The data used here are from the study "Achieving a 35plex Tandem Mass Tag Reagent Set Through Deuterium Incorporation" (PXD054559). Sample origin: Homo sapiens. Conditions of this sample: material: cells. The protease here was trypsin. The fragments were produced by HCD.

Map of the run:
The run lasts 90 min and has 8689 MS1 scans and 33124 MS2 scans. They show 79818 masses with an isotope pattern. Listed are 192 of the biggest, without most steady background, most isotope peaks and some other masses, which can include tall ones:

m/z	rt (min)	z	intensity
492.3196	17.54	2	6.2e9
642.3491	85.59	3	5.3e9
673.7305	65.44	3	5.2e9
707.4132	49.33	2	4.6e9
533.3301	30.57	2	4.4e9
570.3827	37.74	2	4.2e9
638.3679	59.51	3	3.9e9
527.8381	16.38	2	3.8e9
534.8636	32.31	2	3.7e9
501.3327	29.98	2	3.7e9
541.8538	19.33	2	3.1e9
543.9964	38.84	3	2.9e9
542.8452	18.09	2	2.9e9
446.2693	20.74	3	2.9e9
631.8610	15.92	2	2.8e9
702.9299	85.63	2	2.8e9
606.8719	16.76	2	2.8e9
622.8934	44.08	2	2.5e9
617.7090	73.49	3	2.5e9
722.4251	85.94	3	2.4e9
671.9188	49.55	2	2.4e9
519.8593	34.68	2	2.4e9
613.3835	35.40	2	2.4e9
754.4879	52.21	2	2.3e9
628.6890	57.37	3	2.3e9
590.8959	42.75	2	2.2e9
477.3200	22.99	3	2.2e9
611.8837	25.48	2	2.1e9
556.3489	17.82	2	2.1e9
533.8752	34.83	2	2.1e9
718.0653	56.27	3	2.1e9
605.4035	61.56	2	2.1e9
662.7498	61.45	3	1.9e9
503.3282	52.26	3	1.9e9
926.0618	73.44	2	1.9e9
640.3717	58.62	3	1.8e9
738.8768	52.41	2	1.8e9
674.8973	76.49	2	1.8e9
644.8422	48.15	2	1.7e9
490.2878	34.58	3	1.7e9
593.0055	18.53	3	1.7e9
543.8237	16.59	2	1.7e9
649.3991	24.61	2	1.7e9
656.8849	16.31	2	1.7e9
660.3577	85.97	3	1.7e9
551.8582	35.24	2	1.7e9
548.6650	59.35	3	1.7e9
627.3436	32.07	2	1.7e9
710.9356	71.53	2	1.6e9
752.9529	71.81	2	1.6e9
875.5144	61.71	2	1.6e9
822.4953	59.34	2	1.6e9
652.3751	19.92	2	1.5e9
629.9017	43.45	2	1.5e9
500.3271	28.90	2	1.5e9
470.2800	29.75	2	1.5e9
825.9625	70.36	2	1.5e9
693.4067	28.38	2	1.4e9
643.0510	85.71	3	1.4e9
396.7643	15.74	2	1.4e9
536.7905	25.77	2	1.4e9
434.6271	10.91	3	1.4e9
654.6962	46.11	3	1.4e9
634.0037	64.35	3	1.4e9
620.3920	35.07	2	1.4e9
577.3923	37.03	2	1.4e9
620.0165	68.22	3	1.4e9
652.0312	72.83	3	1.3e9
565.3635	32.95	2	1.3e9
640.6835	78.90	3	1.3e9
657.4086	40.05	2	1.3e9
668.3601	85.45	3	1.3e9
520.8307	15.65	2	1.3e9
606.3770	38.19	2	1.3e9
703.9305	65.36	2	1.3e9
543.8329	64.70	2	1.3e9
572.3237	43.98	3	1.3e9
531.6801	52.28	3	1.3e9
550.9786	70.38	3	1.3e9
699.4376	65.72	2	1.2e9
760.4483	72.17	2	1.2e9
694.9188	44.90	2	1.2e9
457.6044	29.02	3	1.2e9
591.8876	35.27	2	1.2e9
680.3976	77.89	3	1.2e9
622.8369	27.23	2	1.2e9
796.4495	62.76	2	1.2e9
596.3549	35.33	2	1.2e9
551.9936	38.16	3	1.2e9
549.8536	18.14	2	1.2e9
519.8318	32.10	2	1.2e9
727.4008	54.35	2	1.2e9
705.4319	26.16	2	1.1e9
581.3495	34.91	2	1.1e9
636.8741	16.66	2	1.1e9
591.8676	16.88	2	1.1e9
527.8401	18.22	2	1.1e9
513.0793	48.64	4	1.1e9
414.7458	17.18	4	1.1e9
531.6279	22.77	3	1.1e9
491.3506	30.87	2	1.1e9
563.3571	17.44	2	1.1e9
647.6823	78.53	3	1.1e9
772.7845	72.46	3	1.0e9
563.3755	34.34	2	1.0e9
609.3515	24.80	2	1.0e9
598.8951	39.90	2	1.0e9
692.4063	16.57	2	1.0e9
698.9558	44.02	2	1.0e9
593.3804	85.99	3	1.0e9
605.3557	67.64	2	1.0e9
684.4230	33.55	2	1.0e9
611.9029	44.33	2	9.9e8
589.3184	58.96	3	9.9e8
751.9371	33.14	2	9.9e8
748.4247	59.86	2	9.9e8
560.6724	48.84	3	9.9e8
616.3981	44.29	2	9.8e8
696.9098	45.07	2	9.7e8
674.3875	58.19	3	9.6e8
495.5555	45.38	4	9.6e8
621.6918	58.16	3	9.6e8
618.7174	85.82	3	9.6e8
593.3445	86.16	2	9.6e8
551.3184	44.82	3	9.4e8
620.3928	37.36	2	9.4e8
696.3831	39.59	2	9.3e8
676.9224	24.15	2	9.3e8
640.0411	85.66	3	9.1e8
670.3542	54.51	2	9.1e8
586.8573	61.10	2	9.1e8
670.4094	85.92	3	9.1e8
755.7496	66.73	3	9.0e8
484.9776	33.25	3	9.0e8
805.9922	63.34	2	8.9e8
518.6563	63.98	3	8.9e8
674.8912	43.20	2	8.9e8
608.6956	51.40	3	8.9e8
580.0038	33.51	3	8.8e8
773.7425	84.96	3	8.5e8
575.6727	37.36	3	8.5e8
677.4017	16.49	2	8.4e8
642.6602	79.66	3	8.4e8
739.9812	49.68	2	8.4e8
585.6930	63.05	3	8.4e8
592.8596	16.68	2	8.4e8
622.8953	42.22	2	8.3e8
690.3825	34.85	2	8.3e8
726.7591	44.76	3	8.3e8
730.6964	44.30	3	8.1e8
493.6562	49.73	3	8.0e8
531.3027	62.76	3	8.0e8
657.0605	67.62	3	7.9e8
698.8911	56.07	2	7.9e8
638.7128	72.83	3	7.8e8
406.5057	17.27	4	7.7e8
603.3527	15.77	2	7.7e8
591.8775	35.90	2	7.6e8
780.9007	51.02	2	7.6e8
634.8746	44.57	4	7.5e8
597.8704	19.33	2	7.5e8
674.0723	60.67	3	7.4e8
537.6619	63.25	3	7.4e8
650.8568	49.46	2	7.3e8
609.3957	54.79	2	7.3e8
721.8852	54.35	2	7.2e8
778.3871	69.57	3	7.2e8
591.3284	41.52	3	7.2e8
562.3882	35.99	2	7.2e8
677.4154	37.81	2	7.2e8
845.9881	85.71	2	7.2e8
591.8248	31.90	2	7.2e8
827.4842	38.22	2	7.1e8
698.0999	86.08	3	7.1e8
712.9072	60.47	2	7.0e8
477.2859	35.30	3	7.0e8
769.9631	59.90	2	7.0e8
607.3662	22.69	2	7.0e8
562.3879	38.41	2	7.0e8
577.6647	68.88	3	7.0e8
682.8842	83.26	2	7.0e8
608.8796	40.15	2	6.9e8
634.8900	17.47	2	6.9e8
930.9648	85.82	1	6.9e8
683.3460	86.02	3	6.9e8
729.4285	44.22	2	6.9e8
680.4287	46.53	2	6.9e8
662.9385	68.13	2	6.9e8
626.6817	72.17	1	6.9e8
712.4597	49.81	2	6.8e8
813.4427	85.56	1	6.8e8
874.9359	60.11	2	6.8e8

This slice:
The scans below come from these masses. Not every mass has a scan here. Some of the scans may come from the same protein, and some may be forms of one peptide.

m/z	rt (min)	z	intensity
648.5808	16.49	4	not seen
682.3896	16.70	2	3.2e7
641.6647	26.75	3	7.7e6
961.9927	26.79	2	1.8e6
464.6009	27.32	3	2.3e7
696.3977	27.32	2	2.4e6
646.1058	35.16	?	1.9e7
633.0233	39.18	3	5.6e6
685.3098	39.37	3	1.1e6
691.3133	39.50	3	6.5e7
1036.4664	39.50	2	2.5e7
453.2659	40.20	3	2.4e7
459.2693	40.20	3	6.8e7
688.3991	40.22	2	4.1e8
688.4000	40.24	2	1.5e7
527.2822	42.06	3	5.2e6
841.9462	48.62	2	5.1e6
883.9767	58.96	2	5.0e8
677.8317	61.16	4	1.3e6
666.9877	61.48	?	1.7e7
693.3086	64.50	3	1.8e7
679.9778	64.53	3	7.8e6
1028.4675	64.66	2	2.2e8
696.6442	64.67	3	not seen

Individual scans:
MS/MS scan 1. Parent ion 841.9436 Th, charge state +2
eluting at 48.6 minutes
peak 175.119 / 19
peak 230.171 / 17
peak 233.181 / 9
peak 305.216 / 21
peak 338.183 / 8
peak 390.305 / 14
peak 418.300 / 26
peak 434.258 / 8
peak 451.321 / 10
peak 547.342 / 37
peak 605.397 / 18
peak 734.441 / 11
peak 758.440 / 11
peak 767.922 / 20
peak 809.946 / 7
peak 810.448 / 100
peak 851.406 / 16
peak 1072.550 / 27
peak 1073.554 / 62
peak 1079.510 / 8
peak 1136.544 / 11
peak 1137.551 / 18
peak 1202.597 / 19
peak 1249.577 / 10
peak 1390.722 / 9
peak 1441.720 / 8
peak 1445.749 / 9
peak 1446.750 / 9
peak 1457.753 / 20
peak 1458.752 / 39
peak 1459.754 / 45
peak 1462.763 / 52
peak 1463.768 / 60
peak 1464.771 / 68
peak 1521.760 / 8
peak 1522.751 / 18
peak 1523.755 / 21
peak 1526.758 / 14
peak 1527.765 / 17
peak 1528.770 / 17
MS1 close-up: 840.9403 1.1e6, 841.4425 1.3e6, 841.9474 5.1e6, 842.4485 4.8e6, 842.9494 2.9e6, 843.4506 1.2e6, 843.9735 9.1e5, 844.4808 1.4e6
Shortlist:
1. [TMTpro]-LEPNLQAQM[Oxidation]YR: 0.60
Source protein: AP-2 complex subunit alpha-2 (AP2A2, O94973), if the peptide is right
Ions assigned: y1 = 175.119 | y2 = 338.183 | y9 = 1136.544 | b1 = 418.300 | b2 = 547.342 | b4 = 758.440 | y9-CH4SO = 1072.550 | a1 = 390.305 | parent-CH4SO++ = 809.946 | whole tag = 305.216

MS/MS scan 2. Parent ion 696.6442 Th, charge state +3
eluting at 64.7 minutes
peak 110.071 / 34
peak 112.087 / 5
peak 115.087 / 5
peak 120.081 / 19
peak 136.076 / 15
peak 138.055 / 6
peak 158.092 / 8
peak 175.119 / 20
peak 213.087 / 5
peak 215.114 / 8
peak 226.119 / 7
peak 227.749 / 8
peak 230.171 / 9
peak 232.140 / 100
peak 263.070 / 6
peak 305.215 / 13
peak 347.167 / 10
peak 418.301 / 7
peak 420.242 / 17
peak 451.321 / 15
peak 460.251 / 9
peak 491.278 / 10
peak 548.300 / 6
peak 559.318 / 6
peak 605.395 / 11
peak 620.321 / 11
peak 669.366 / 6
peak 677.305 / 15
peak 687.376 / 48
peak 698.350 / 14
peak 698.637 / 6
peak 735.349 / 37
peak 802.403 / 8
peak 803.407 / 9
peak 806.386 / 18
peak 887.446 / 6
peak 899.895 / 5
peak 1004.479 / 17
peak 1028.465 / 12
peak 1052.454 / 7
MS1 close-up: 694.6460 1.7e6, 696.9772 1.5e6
Shortlist:
1. [TMTpro]-DAEDAM[Oxidation]DAM[Oxidation]DGAVLDGR: 0.99
Source protein: Serine/arginine-rich splicing factor 2 (SRSF2, Q01130)
Ions assigned: y1 = 175.119 | y2 = 232.140 | y3 = 347.167 | y4 = 460.251 | y5 = 559.318 | y7 = 687.376 | y8 = 802.403 | b1 = 420.242 | b2 = 491.278 | b3 = 620.321 | b4 = 735.349 | b5 = 806.386 | y1-NH3 = 158.092 | y2-NH3 = 215.114 | y7-H2O = 669.366 | internal-M[Oxidation]D = 263.070 | immonium R-NH3 = 112.087 | whole tag = 305.215

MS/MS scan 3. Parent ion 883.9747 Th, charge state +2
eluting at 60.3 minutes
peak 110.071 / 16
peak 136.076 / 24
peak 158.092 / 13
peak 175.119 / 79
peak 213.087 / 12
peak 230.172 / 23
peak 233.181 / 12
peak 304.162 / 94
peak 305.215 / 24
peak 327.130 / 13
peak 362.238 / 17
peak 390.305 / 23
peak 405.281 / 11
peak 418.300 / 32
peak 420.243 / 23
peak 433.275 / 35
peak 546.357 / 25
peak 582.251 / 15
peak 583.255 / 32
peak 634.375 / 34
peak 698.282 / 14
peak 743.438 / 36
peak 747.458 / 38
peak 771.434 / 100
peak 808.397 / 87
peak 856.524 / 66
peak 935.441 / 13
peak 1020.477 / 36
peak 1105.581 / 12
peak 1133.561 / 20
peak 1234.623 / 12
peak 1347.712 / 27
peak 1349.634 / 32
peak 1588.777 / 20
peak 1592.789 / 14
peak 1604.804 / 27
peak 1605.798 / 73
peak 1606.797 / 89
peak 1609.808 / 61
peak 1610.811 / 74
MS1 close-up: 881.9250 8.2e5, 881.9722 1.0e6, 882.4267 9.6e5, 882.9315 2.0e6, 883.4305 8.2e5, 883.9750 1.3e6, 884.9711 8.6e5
Shortlist:
1. [TMTpro]-ISELPDNMLSTSR: 0.90
Source protein: MAX gene-associated protein (MGA, Q8IWI9)
Ions assigned: y1 = 175.119 | y7 = 808.397 | y9 = 1020.477 | y10 = 1133.561 | y12 = 1349.634 | b1 = 418.300 | b3 = 634.375 | b4 = 747.458 | y1-NH3 = 158.092 | a1 = 390.305 | internal-PDN = 327.130 | whole tag = 305.215

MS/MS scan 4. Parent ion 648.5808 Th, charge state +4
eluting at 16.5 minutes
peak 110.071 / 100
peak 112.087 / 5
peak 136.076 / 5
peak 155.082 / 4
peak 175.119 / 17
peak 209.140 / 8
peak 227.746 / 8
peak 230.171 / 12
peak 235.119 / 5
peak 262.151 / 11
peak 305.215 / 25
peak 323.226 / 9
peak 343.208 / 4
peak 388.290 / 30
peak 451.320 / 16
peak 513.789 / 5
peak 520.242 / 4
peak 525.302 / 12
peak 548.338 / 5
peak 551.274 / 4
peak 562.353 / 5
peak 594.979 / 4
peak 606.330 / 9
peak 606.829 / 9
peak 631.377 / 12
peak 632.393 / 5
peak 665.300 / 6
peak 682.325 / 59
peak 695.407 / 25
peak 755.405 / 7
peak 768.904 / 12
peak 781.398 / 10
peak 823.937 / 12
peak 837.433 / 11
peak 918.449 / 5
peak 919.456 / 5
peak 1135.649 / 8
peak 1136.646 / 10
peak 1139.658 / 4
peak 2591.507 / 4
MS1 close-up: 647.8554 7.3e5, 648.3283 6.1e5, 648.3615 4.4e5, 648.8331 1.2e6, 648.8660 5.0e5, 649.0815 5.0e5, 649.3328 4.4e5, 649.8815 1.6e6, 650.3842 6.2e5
Shortlist:
1. [TMTpro]-GYLGPPHQGPPMHHVPGHESR: 0.99
Source protein: Cleavage stimulation factor subunit 2 (CSTF2, P33240)
Ions assigned: y1 = 175.119 | y2 = 262.151 | y6 = 682.325 | y7 = 781.398 | y8 = 918.449 | b2 = 525.302 | b4 = 695.407 | b7++ = 513.789 | b9++ = 606.330 | b12++ = 768.904 | b13++ = 837.433 | y6-NH3 = 665.300 | internal-GP = 155.082 | internal-PH = 235.119 | immonium H = 110.071 | immonium R-NH3 = 112.087 | immonium Y = 136.076 | whole tag = 305.215 | b9++ isotope = 606.829 | y8 isotope = 919.456

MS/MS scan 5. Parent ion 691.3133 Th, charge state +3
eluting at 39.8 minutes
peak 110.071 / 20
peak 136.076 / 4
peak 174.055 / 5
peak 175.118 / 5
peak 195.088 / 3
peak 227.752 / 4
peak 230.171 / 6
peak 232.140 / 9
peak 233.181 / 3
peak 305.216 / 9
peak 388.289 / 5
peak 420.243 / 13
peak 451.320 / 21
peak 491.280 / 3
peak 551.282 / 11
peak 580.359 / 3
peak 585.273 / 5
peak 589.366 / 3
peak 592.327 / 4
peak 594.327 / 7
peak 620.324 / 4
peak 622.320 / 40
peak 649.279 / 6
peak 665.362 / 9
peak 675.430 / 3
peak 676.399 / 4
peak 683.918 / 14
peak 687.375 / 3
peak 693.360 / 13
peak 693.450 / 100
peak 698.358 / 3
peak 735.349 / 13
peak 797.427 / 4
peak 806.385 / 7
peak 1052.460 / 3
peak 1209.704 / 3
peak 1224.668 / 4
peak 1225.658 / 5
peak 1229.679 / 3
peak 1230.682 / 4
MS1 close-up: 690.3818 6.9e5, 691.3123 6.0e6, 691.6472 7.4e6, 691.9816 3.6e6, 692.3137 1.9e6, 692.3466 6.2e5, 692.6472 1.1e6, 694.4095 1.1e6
Against scan 2, this peptide measures about 15.99 Da lighter. Shared peaks include scan 2's b1, b2, b3, b4, b5, y1, y2 and y7.
Shortlist:
1. [TMTpro]-DAEDAMDAM[Oxidation]DGAVLDGR: 0.90
2. [TMTpro]-DAEDAM[Oxidation]DAMDGAVLDGR: 0.05
Source protein: Serine/arginine-rich splicing factor 2 (SRSF2, Q01130)
Ions assigned (top candidate): y1 = 175.118 | y2 = 232.140 | y7 = 687.375 | b1 = 420.243 | b2 = 491.280 | b3 = 620.324 | b4 = 735.349 | b5 = 806.385 | b7 = 1052.460 | a3 = 592.327 | whole tag = 305.216

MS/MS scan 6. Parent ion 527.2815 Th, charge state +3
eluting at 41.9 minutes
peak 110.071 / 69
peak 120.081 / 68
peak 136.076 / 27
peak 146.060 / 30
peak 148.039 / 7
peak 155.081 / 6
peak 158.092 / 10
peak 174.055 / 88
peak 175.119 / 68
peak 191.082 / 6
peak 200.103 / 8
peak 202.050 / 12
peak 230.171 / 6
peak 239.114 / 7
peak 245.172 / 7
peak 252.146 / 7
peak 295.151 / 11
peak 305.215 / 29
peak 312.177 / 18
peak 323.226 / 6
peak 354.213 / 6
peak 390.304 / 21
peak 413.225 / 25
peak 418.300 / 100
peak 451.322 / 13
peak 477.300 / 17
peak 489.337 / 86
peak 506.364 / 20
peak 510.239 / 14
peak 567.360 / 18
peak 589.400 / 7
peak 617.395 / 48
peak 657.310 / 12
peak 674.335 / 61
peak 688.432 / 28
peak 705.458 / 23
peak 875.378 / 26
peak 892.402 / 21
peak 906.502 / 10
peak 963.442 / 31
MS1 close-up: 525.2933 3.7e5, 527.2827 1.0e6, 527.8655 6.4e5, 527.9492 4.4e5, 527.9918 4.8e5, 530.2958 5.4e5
Shortlist:
1. [TMTpro]-LAQAW[Dioxidation]FNTHR: 0.90
Source protein: PAT complex subunit CCDC47 (CCDC47, Q96A33)
Ions assigned: y1 = 175.119 | y2 = 312.177 | y3 = 413.225 | y5 = 674.335 | y6 = 892.402 | y7 = 963.442 | b1 = 418.300 | b2 = 489.337 | b3 = 617.395 | b4 = 688.432 | b5 = 906.502 | y1-NH3 = 158.092 | y2-NH3 = 295.151 | y4-NH3 = 510.239 | y5-NH3 = 657.310 | y6-NH3 = 875.378 | a1 = 390.304 | a3 = 589.400 | internal-AQ = 200.103 | internal-TH = 239.114 | immonium H = 110.071 | immonium F = 120.081 | whole tag = 305.215

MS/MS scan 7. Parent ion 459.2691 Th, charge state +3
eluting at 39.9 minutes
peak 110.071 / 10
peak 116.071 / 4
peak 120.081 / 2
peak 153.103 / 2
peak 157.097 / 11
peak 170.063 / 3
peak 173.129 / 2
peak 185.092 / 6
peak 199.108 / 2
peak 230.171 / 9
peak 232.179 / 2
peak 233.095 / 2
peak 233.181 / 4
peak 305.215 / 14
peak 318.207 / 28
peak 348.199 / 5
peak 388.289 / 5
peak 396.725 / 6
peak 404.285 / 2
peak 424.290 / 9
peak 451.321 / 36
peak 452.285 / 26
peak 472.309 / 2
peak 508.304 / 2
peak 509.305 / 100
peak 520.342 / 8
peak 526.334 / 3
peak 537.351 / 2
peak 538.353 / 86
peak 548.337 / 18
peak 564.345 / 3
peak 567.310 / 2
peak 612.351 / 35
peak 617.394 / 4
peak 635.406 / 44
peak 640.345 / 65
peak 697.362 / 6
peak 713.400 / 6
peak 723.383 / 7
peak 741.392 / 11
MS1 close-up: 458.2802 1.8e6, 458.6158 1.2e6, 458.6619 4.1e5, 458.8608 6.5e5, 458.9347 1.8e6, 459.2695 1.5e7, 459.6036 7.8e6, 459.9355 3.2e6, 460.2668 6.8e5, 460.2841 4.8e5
Shortlist:
1. [TMTpro]-FGMTPSK[TMTpro]: 0.99
Source protein: Transitional endoplasmic reticulum ATPase (VCP, P55072)
Ions assigned: y1 = 451.321 | y2 = 538.353 | y3 = 635.406 | y3++ = 318.207 | b1 = 452.285 | b2 = 509.305 | b3 = 640.345 | b4 = 741.392 | y2-H2O = 520.342 | y3-H2O = 617.394 | b4-H2O = 723.383 | a1 = 424.290 | a3 = 612.351 | a4 = 713.400 | internal-PS-CO = 157.097 | internal-PS = 185.092 | internal-TP = 199.108 | internal-MT = 233.095 | immonium F = 120.081 | whole tag = 305.215

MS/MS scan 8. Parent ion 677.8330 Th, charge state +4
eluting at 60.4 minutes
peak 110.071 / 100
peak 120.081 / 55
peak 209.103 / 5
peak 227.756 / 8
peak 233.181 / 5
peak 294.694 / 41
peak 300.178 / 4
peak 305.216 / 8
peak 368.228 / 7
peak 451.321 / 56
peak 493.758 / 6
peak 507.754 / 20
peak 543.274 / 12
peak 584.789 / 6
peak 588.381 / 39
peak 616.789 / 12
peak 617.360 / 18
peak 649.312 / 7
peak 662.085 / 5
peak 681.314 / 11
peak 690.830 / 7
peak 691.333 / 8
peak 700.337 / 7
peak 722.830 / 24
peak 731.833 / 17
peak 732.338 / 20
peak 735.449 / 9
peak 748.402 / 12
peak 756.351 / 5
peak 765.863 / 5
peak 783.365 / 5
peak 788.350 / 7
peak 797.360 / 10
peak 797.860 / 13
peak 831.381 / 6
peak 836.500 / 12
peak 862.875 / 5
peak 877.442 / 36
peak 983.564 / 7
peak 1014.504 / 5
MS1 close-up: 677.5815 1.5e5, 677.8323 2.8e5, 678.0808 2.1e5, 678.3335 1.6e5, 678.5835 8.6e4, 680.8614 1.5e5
Shortlist:
1. [TMTpro]-PSQMEHAM[Oxidation]ETMMFTFHK[TMTpro] via the M+1 peak: 0.99
Source protein: Protein S100-A10 (S100A10, P60903)
Ions assigned: y1 = 451.321 | y2 = 588.381 | y2++ = 294.694 | y3 = 735.449 | y3++ = 368.228 | y4 = 836.500 | y5 = 983.564 | b3 = 617.360 | b4 = 748.402 | b5 = 877.442 | b6 = 1014.504 | b6++ = 507.754 | b7++ = 543.274 | b8++ = 616.789 | b9++ = 681.314 | b10++ = 731.833 | b11++ = 797.360 | b12++ = 862.875 | b10-H2O++ = 722.830 | b11-H2O++ = 788.350 | internal-HA = 209.103 | immonium H = 110.071 | immonium F = 120.081 | whole tag = 305.216 | b10++ isotope = 732.338 | b11++ isotope = 797.860

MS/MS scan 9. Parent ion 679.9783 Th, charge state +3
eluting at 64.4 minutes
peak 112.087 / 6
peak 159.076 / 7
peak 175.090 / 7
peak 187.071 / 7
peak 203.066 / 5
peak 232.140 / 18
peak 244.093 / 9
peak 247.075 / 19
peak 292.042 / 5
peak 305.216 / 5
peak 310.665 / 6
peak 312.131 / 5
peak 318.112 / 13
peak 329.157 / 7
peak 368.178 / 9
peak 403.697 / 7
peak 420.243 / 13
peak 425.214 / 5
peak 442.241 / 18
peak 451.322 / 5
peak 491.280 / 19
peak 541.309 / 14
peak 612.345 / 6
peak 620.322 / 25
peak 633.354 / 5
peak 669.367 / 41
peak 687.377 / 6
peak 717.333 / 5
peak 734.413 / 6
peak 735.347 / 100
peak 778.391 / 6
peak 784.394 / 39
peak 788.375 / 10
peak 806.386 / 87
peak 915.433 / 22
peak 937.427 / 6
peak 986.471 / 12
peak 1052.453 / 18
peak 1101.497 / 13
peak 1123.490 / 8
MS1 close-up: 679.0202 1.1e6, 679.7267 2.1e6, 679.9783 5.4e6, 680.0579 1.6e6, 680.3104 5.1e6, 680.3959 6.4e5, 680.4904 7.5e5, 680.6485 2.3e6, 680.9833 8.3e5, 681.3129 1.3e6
Relative to scan 5, the neutral mass is about 34.01 Da lighter. The peaks in common include that scan's b1, b2, b3, b4, b5, b7 and y2.
Shortlist:
1. [TMTpro]-DAEDAMDAMDGAVLD[Dehydrated]GR: 0.90
Source protein: Serine/arginine-rich splicing factor 2 (SRSF2, Q01130)
Ions assigned: y2 = 232.140 | y3 = 329.157 | y4 = 442.241 | y5 = 541.309 | y6 = 612.345 | y7 = 669.367 | y8 = 784.394 | y9 = 915.433 | y10 = 986.471 | y11 = 1101.497 | b1 = 420.243 | b2 = 491.280 | b3 = 620.322 | b4 = 735.347 | b5 = 806.386 | b6 = 937.427 | b7 = 1052.453 | b8 = 1123.490 | y3-NH3 = 312.131 | y4-NH3 = 425.214 | b4-H2O = 717.333 | b5-H2O = 788.375 | a5 = 778.391 | internal-DA-CO = 159.076 | internal-DA = 187.071 | internal-DGA = 244.093 | internal-MD = 247.075 | internal-DAM = 318.112 | immonium R-NH3 = 112.087 | whole tag = 305.216

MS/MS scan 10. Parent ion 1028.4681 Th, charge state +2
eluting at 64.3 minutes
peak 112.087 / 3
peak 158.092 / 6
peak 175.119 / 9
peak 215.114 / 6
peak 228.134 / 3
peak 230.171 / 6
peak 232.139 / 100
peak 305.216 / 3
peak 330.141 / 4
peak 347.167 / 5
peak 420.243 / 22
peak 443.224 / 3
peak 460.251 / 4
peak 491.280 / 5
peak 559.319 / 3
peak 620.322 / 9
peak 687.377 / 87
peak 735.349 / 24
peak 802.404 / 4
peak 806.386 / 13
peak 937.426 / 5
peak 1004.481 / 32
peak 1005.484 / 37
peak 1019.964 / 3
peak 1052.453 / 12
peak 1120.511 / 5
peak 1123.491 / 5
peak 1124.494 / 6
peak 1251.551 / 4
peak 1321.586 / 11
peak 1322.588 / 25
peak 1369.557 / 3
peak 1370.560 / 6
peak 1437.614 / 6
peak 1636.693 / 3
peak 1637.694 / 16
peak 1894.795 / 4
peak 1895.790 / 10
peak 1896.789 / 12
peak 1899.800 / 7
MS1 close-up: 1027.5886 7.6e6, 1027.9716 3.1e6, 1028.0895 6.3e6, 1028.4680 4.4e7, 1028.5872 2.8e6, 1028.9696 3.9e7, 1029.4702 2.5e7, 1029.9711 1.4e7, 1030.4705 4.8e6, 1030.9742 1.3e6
Relative to scan 5, this peptide measures about 16.00 Da lighter. Recurring here: that scan's b2, b3, b4, b5, b7, y1, y2 and y7.
Shortlist:
1. [TMTpro]-DAEDAMDAMDGAVLDGR: 0.99
Source protein: Serine/arginine-rich splicing factor 2 (SRSF2, Q01130)
Ions assigned: y1 = 175.119 | y2 = 232.139 | y3 = 347.167 | y4 = 460.251 | y5 = 559.319 | y7 = 687.377 | y8 = 802.404 | y10 = 1004.481 | y13 = 1321.586 | y16 = 1636.693 | b1 = 420.243 | b2 = 491.280 | b3 = 620.322 | b4 = 735.349 | b5 = 806.386 | b6 = 937.426 | b7 = 1052.453 | b8 = 1123.491 | b10 = 1369.557 | y1-NH3 = 158.092 | y2-NH3 = 215.114 | y3-NH3 = 330.141 | y4-NH3 = 443.224 | internal-GAV = 228.134 | immonium R-NH3 = 112.087 | whole tag = 305.216 | y10 isotope = 1005.484 | b8 isotope = 1124.494

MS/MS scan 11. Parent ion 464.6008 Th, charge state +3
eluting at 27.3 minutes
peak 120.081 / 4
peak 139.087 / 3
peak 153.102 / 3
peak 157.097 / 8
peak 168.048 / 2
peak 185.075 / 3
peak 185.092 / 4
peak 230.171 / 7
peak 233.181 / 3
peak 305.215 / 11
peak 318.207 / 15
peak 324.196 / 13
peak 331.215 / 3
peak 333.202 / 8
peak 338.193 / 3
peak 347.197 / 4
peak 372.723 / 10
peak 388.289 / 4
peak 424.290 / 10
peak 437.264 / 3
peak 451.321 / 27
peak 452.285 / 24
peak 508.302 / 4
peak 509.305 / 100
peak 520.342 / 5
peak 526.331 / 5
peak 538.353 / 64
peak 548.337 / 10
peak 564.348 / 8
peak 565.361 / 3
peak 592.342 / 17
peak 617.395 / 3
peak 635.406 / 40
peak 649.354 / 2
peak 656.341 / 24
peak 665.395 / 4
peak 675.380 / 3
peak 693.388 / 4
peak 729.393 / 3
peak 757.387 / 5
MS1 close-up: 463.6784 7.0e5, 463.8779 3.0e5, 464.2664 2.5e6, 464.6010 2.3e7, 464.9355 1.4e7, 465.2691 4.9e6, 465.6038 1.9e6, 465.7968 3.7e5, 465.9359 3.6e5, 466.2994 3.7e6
Against scan 7, the neutral mass is about 16.00 Da heavier. The peaks in common include scan 7's b1, b2, y1, y2, y3 and y3++. Shifted by that mass: scan 7's b3 to 656.341, b4 to 757.387.
Shortlist:
1. [TMTpro]-FGM[Oxidation]TPSK[TMTpro]: 0.99
Source protein: Transitional endoplasmic reticulum ATPase (VCP, P55072)
Ions assigned: y1 = 451.321 | y2 = 538.353 | y3 = 635.406 | y3++ = 318.207 | b1 = 452.285 | b2 = 509.305 | b3 = 656.341 | b4 = 757.387 | y2-H2O = 520.342 | y3-H2O = 617.395 | b3-CH4SO = 592.342 | b4-CH4SO = 693.388 | a1 = 424.290 | a4 = 729.393 | internal-PS-CO = 157.097 | internal-PS = 185.092 | immonium F = 120.081 | whole tag = 305.215

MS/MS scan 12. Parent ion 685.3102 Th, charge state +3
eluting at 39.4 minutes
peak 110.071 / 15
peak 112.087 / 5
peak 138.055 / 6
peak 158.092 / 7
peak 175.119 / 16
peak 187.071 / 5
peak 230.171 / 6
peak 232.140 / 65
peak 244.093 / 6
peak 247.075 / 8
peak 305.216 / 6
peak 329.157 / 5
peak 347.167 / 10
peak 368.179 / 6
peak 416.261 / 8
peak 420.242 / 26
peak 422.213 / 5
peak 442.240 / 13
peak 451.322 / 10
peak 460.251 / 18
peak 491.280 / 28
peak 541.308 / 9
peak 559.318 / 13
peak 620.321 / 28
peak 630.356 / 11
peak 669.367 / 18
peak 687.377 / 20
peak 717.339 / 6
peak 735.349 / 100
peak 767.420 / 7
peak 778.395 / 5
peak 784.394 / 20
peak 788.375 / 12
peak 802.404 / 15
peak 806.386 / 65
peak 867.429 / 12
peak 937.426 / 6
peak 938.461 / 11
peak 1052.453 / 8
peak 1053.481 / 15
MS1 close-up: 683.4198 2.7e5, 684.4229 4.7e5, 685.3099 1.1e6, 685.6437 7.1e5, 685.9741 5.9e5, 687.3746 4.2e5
Relative to scan 9, the neutral mass is about 16.00 Da heavier. Shared peaks include scan 9's b2, b3, b4, b5, b6, b7, y2 and y8.
Shortlist:
1. [TMTpro]-DAEDAMDAM[Oxidation]D[Dehydrated]GAVLDGR: 0.80
2. [TMTpro]-DAEDAMD[Dehydrated]AM[Oxidation]DGAVLDGR: 0.05
Source protein: Serine/arginine-rich splicing factor 2 (SRSF2, Q01130)
Ions assigned (top candidate): y1 = 175.119 | y2 = 232.140 | y3 = 347.167 | y4 = 460.251 | y5 = 559.318 | y6 = 630.356 | y7 = 687.377 | y8 = 784.394 | b1 = 420.242 | b2 = 491.280 | b3 = 620.321 | b4 = 735.349 | b5 = 806.386 | b6 = 937.426 | b7 = 1052.453 | y1-NH3 = 158.092 | y3-H2O = 329.157 | y4-H2O = 442.240 | y5-H2O = 541.308 | y7-H2O = 669.367 | y9-CH4SO = 867.429 | b4-H2O = 717.339 | b5-H2O = 788.375 | a5 = 778.395 | internal-DA = 187.071 | internal-MD = 247.075 | immonium R-NH3 = 112.087 | whole tag = 305.216

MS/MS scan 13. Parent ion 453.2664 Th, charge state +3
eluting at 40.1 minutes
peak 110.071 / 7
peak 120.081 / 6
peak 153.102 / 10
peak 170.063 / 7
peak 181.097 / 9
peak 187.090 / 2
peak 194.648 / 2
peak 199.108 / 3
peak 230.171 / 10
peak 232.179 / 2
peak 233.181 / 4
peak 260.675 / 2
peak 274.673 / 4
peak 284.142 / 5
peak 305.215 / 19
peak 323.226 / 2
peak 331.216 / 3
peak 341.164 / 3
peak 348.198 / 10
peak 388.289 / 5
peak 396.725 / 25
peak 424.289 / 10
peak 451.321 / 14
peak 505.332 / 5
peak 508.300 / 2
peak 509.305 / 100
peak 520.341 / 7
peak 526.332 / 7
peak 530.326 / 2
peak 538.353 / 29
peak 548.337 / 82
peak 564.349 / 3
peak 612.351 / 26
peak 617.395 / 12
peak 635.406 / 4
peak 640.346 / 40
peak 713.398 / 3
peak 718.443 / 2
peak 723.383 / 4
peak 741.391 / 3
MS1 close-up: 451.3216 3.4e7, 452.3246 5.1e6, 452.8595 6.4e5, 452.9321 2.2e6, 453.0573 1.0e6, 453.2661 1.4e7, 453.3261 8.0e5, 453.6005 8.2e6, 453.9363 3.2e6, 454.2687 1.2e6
Compared with scan 7, this peptide measures about 18.01 Da lighter. Recurring here: that scan's b2, b3, y1, y2 and y3. Moved by the same mass: that scan's b4 to 723.383.
Shortlist:
1. [TMTpro]-FGMT[Dehydrated]PSK[TMTpro]: 0.70
2. [TMTpro]-FGMTPS[Dehydrated]K[TMTpro]: 0.15
Source protein: Transitional endoplasmic reticulum ATPase (VCP, P55072)
Ions assigned (top candidate): y1 = 451.321 | y2 = 538.353 | y3 = 635.406 | y4 = 718.443 | b2 = 509.305 | b3 = 640.346 | b4 = 723.383 | y2-H2O = 520.341 | y2-H2O++ = 260.675 | y3-H2O = 617.395 | a1 = 424.289 | a3 = 612.351 | internal-T[Dehydrated]P-CO = 153.102 | internal-T[Dehydrated]P = 181.097 | immonium F = 120.081 | whole tag = 305.215

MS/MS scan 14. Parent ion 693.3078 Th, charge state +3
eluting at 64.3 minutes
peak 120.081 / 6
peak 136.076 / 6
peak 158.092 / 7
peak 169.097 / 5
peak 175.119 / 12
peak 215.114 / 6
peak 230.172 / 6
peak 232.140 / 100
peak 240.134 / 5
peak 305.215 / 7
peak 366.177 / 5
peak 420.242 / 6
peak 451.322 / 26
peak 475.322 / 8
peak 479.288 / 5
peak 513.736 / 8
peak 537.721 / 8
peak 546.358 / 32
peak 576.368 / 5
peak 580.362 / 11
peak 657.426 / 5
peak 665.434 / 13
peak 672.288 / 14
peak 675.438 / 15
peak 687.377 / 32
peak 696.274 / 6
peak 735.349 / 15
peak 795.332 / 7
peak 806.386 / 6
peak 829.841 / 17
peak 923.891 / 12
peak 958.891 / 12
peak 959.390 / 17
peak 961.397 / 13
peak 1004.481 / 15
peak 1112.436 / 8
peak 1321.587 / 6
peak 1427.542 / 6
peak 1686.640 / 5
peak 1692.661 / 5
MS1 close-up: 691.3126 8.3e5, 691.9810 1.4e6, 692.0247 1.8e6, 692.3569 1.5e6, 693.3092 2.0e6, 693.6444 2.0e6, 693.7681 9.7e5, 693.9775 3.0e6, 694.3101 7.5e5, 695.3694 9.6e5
Shortlist:
1. [TMTpro]-DAEDAMDAMDGAVLDGR, carrying a sodium ion in place of a proton (+21.982 Da) at an undetermined site: 0.40
Source protein: Serine/arginine-rich splicing factor 2 (SRSF2, Q01130), if the peptide is right
Ions assigned: y1 = 175.119 | y2 = 232.140 | y7 = 687.377 | y10 = 1004.481 | y13++ = 672.288 | y16++ = 829.841 | b1 = 420.242 | b4 = 735.349 | b5 = 806.386 | y1-NH3 = 158.092 | y2-NH3 = 215.114 | whole tag = 305.215

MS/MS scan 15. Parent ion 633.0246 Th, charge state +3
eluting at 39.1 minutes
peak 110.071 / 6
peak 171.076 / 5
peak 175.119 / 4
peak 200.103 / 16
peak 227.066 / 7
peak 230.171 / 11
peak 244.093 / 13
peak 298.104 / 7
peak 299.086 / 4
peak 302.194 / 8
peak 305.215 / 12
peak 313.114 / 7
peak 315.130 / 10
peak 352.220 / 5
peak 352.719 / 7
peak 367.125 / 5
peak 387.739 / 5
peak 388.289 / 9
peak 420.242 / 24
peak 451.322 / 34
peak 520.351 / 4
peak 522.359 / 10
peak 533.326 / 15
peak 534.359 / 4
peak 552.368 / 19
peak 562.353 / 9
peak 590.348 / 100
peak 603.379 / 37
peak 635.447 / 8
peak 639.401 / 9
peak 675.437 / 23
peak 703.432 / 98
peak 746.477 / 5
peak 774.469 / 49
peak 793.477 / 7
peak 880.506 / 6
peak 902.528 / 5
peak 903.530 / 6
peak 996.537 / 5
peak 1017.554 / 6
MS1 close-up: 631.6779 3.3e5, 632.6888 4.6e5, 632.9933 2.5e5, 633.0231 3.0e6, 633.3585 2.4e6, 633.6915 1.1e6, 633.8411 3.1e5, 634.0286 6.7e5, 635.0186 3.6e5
Shortlist: unknown

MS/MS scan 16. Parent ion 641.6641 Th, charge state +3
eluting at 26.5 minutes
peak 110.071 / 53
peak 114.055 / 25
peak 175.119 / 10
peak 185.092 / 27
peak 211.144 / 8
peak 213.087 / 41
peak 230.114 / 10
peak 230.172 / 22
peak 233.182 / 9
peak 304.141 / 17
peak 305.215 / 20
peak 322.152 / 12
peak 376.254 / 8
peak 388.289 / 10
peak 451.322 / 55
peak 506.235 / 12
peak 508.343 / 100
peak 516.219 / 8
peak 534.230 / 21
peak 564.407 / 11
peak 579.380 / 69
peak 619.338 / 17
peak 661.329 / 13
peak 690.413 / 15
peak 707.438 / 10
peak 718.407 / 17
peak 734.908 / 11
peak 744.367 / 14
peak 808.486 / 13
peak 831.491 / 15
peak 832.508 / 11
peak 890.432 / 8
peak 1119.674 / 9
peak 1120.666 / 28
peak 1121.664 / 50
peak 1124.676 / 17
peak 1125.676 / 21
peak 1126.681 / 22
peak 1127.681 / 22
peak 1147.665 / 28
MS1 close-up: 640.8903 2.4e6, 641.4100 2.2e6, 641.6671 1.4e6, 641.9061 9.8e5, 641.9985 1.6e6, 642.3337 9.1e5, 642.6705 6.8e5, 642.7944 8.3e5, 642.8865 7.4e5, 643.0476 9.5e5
Shortlist:
1. [Acetyl]-AEPDPSHPLETQAGK[TMTpro]: 0.99
Source protein: NAD-dependent protein deacetylase sirtuin-2 (SIRT2, Q8IXJ6)
Ions assigned: y1 = 451.322 | y2 = 508.343 | y3 = 579.380 | y4 = 707.438 | y5 = 808.486 | y8 = 1147.665 | y11++ = 734.908 | b1 = 114.055 | y4-NH3 = 690.413 | internal-PS = 185.092 | internal-PL = 211.144 | internal-PD = 213.087 | internal-TQ = 230.114 | internal-PSH-H2O = 304.141 | internal-PSH = 322.152 | internal-PDPSH = 534.230 | internal-PSHPLE = 661.329 | immonium H = 110.071 | whole tag = 305.215

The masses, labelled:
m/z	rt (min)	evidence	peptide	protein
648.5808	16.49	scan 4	[TMTpro]-GYLGPPHQGPPMHHVPGHESR	CSTF2
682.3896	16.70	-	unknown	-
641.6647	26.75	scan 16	[Acetyl]-AEPDPSHPLETQAGK[TMTpro]	SIRT2
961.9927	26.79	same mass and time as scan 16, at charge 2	[Acetyl]-AEPDPSHPLETQAGK[TMTpro]	SIRT2
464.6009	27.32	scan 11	[TMTpro]-FGM[Oxidation]TPSK[TMTpro]	VCP
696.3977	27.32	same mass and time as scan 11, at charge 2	[TMTpro]-FGM[Oxidation]TPSK[TMTpro]	VCP
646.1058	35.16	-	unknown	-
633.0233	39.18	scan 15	unknown	-
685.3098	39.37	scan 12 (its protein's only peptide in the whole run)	[TMTpro]-DAEDAMDAM[Oxidation]D[Dehydrated]GAVLDGR (site uncertain)	SRSF2 (rests on one peptide)
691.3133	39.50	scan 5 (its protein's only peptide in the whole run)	[TMTpro]-DAEDAMDAM[Oxidation]DGAVLDGR (site uncertain)	SRSF2 (rests on one peptide)
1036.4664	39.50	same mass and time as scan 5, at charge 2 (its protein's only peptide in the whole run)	[TMTpro]-DAEDAMDAM[Oxidation]DGAVLDGR (site uncertain)	SRSF2 (rests on one peptide)
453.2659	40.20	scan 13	[TMTpro]-FGMT[Dehydrated]PSK[TMTpro] (site uncertain)	VCP
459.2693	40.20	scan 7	[TMTpro]-FGMTPSK[TMTpro]	VCP
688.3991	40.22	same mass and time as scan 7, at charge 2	[TMTpro]-FGMTPSK[TMTpro]	VCP
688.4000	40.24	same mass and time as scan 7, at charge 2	[TMTpro]-FGMTPSK[TMTpro]	VCP
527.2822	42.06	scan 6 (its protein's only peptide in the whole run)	[TMTpro]-LAQAW[Dioxidation]FNTHR	CCDC47 (rests on one peptide)
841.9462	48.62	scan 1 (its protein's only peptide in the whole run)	[TMTpro]-LEPNLQAQM[Oxidation]YR (uncertain)	AP2A2, if the peptide is right (rests on one peptide)
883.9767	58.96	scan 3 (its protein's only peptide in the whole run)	[TMTpro]-ISELPDNMLSTSR	MGA (rests on one peptide)
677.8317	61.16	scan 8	[TMTpro]-PSQMEHAM[Oxidation]ETMMFTFHK[TMTpro] via the M+1 peak	S100A10
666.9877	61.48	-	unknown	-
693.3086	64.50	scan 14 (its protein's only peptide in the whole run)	[TMTpro]-DAEDAMDAMDGAVLDGR with a sodium ion in place of a proton (+21.982 Da) (unlocalised) (only a guess)	SRSF2, if the peptide is right (rests on one peptide)
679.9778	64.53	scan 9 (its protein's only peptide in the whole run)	[TMTpro]-DAEDAMDAMDGAVLD[Dehydrated]GR	SRSF2 (rests on one peptide)
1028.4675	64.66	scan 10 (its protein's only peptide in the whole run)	[TMTpro]-DAEDAMDAMDGAVLDGR	SRSF2 (rests on one peptide)
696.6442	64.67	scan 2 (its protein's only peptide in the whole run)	[TMTpro]-DAEDAM[Oxidation]DAM[Oxidation]DGAVLDGR	SRSF2 (rests on one peptide)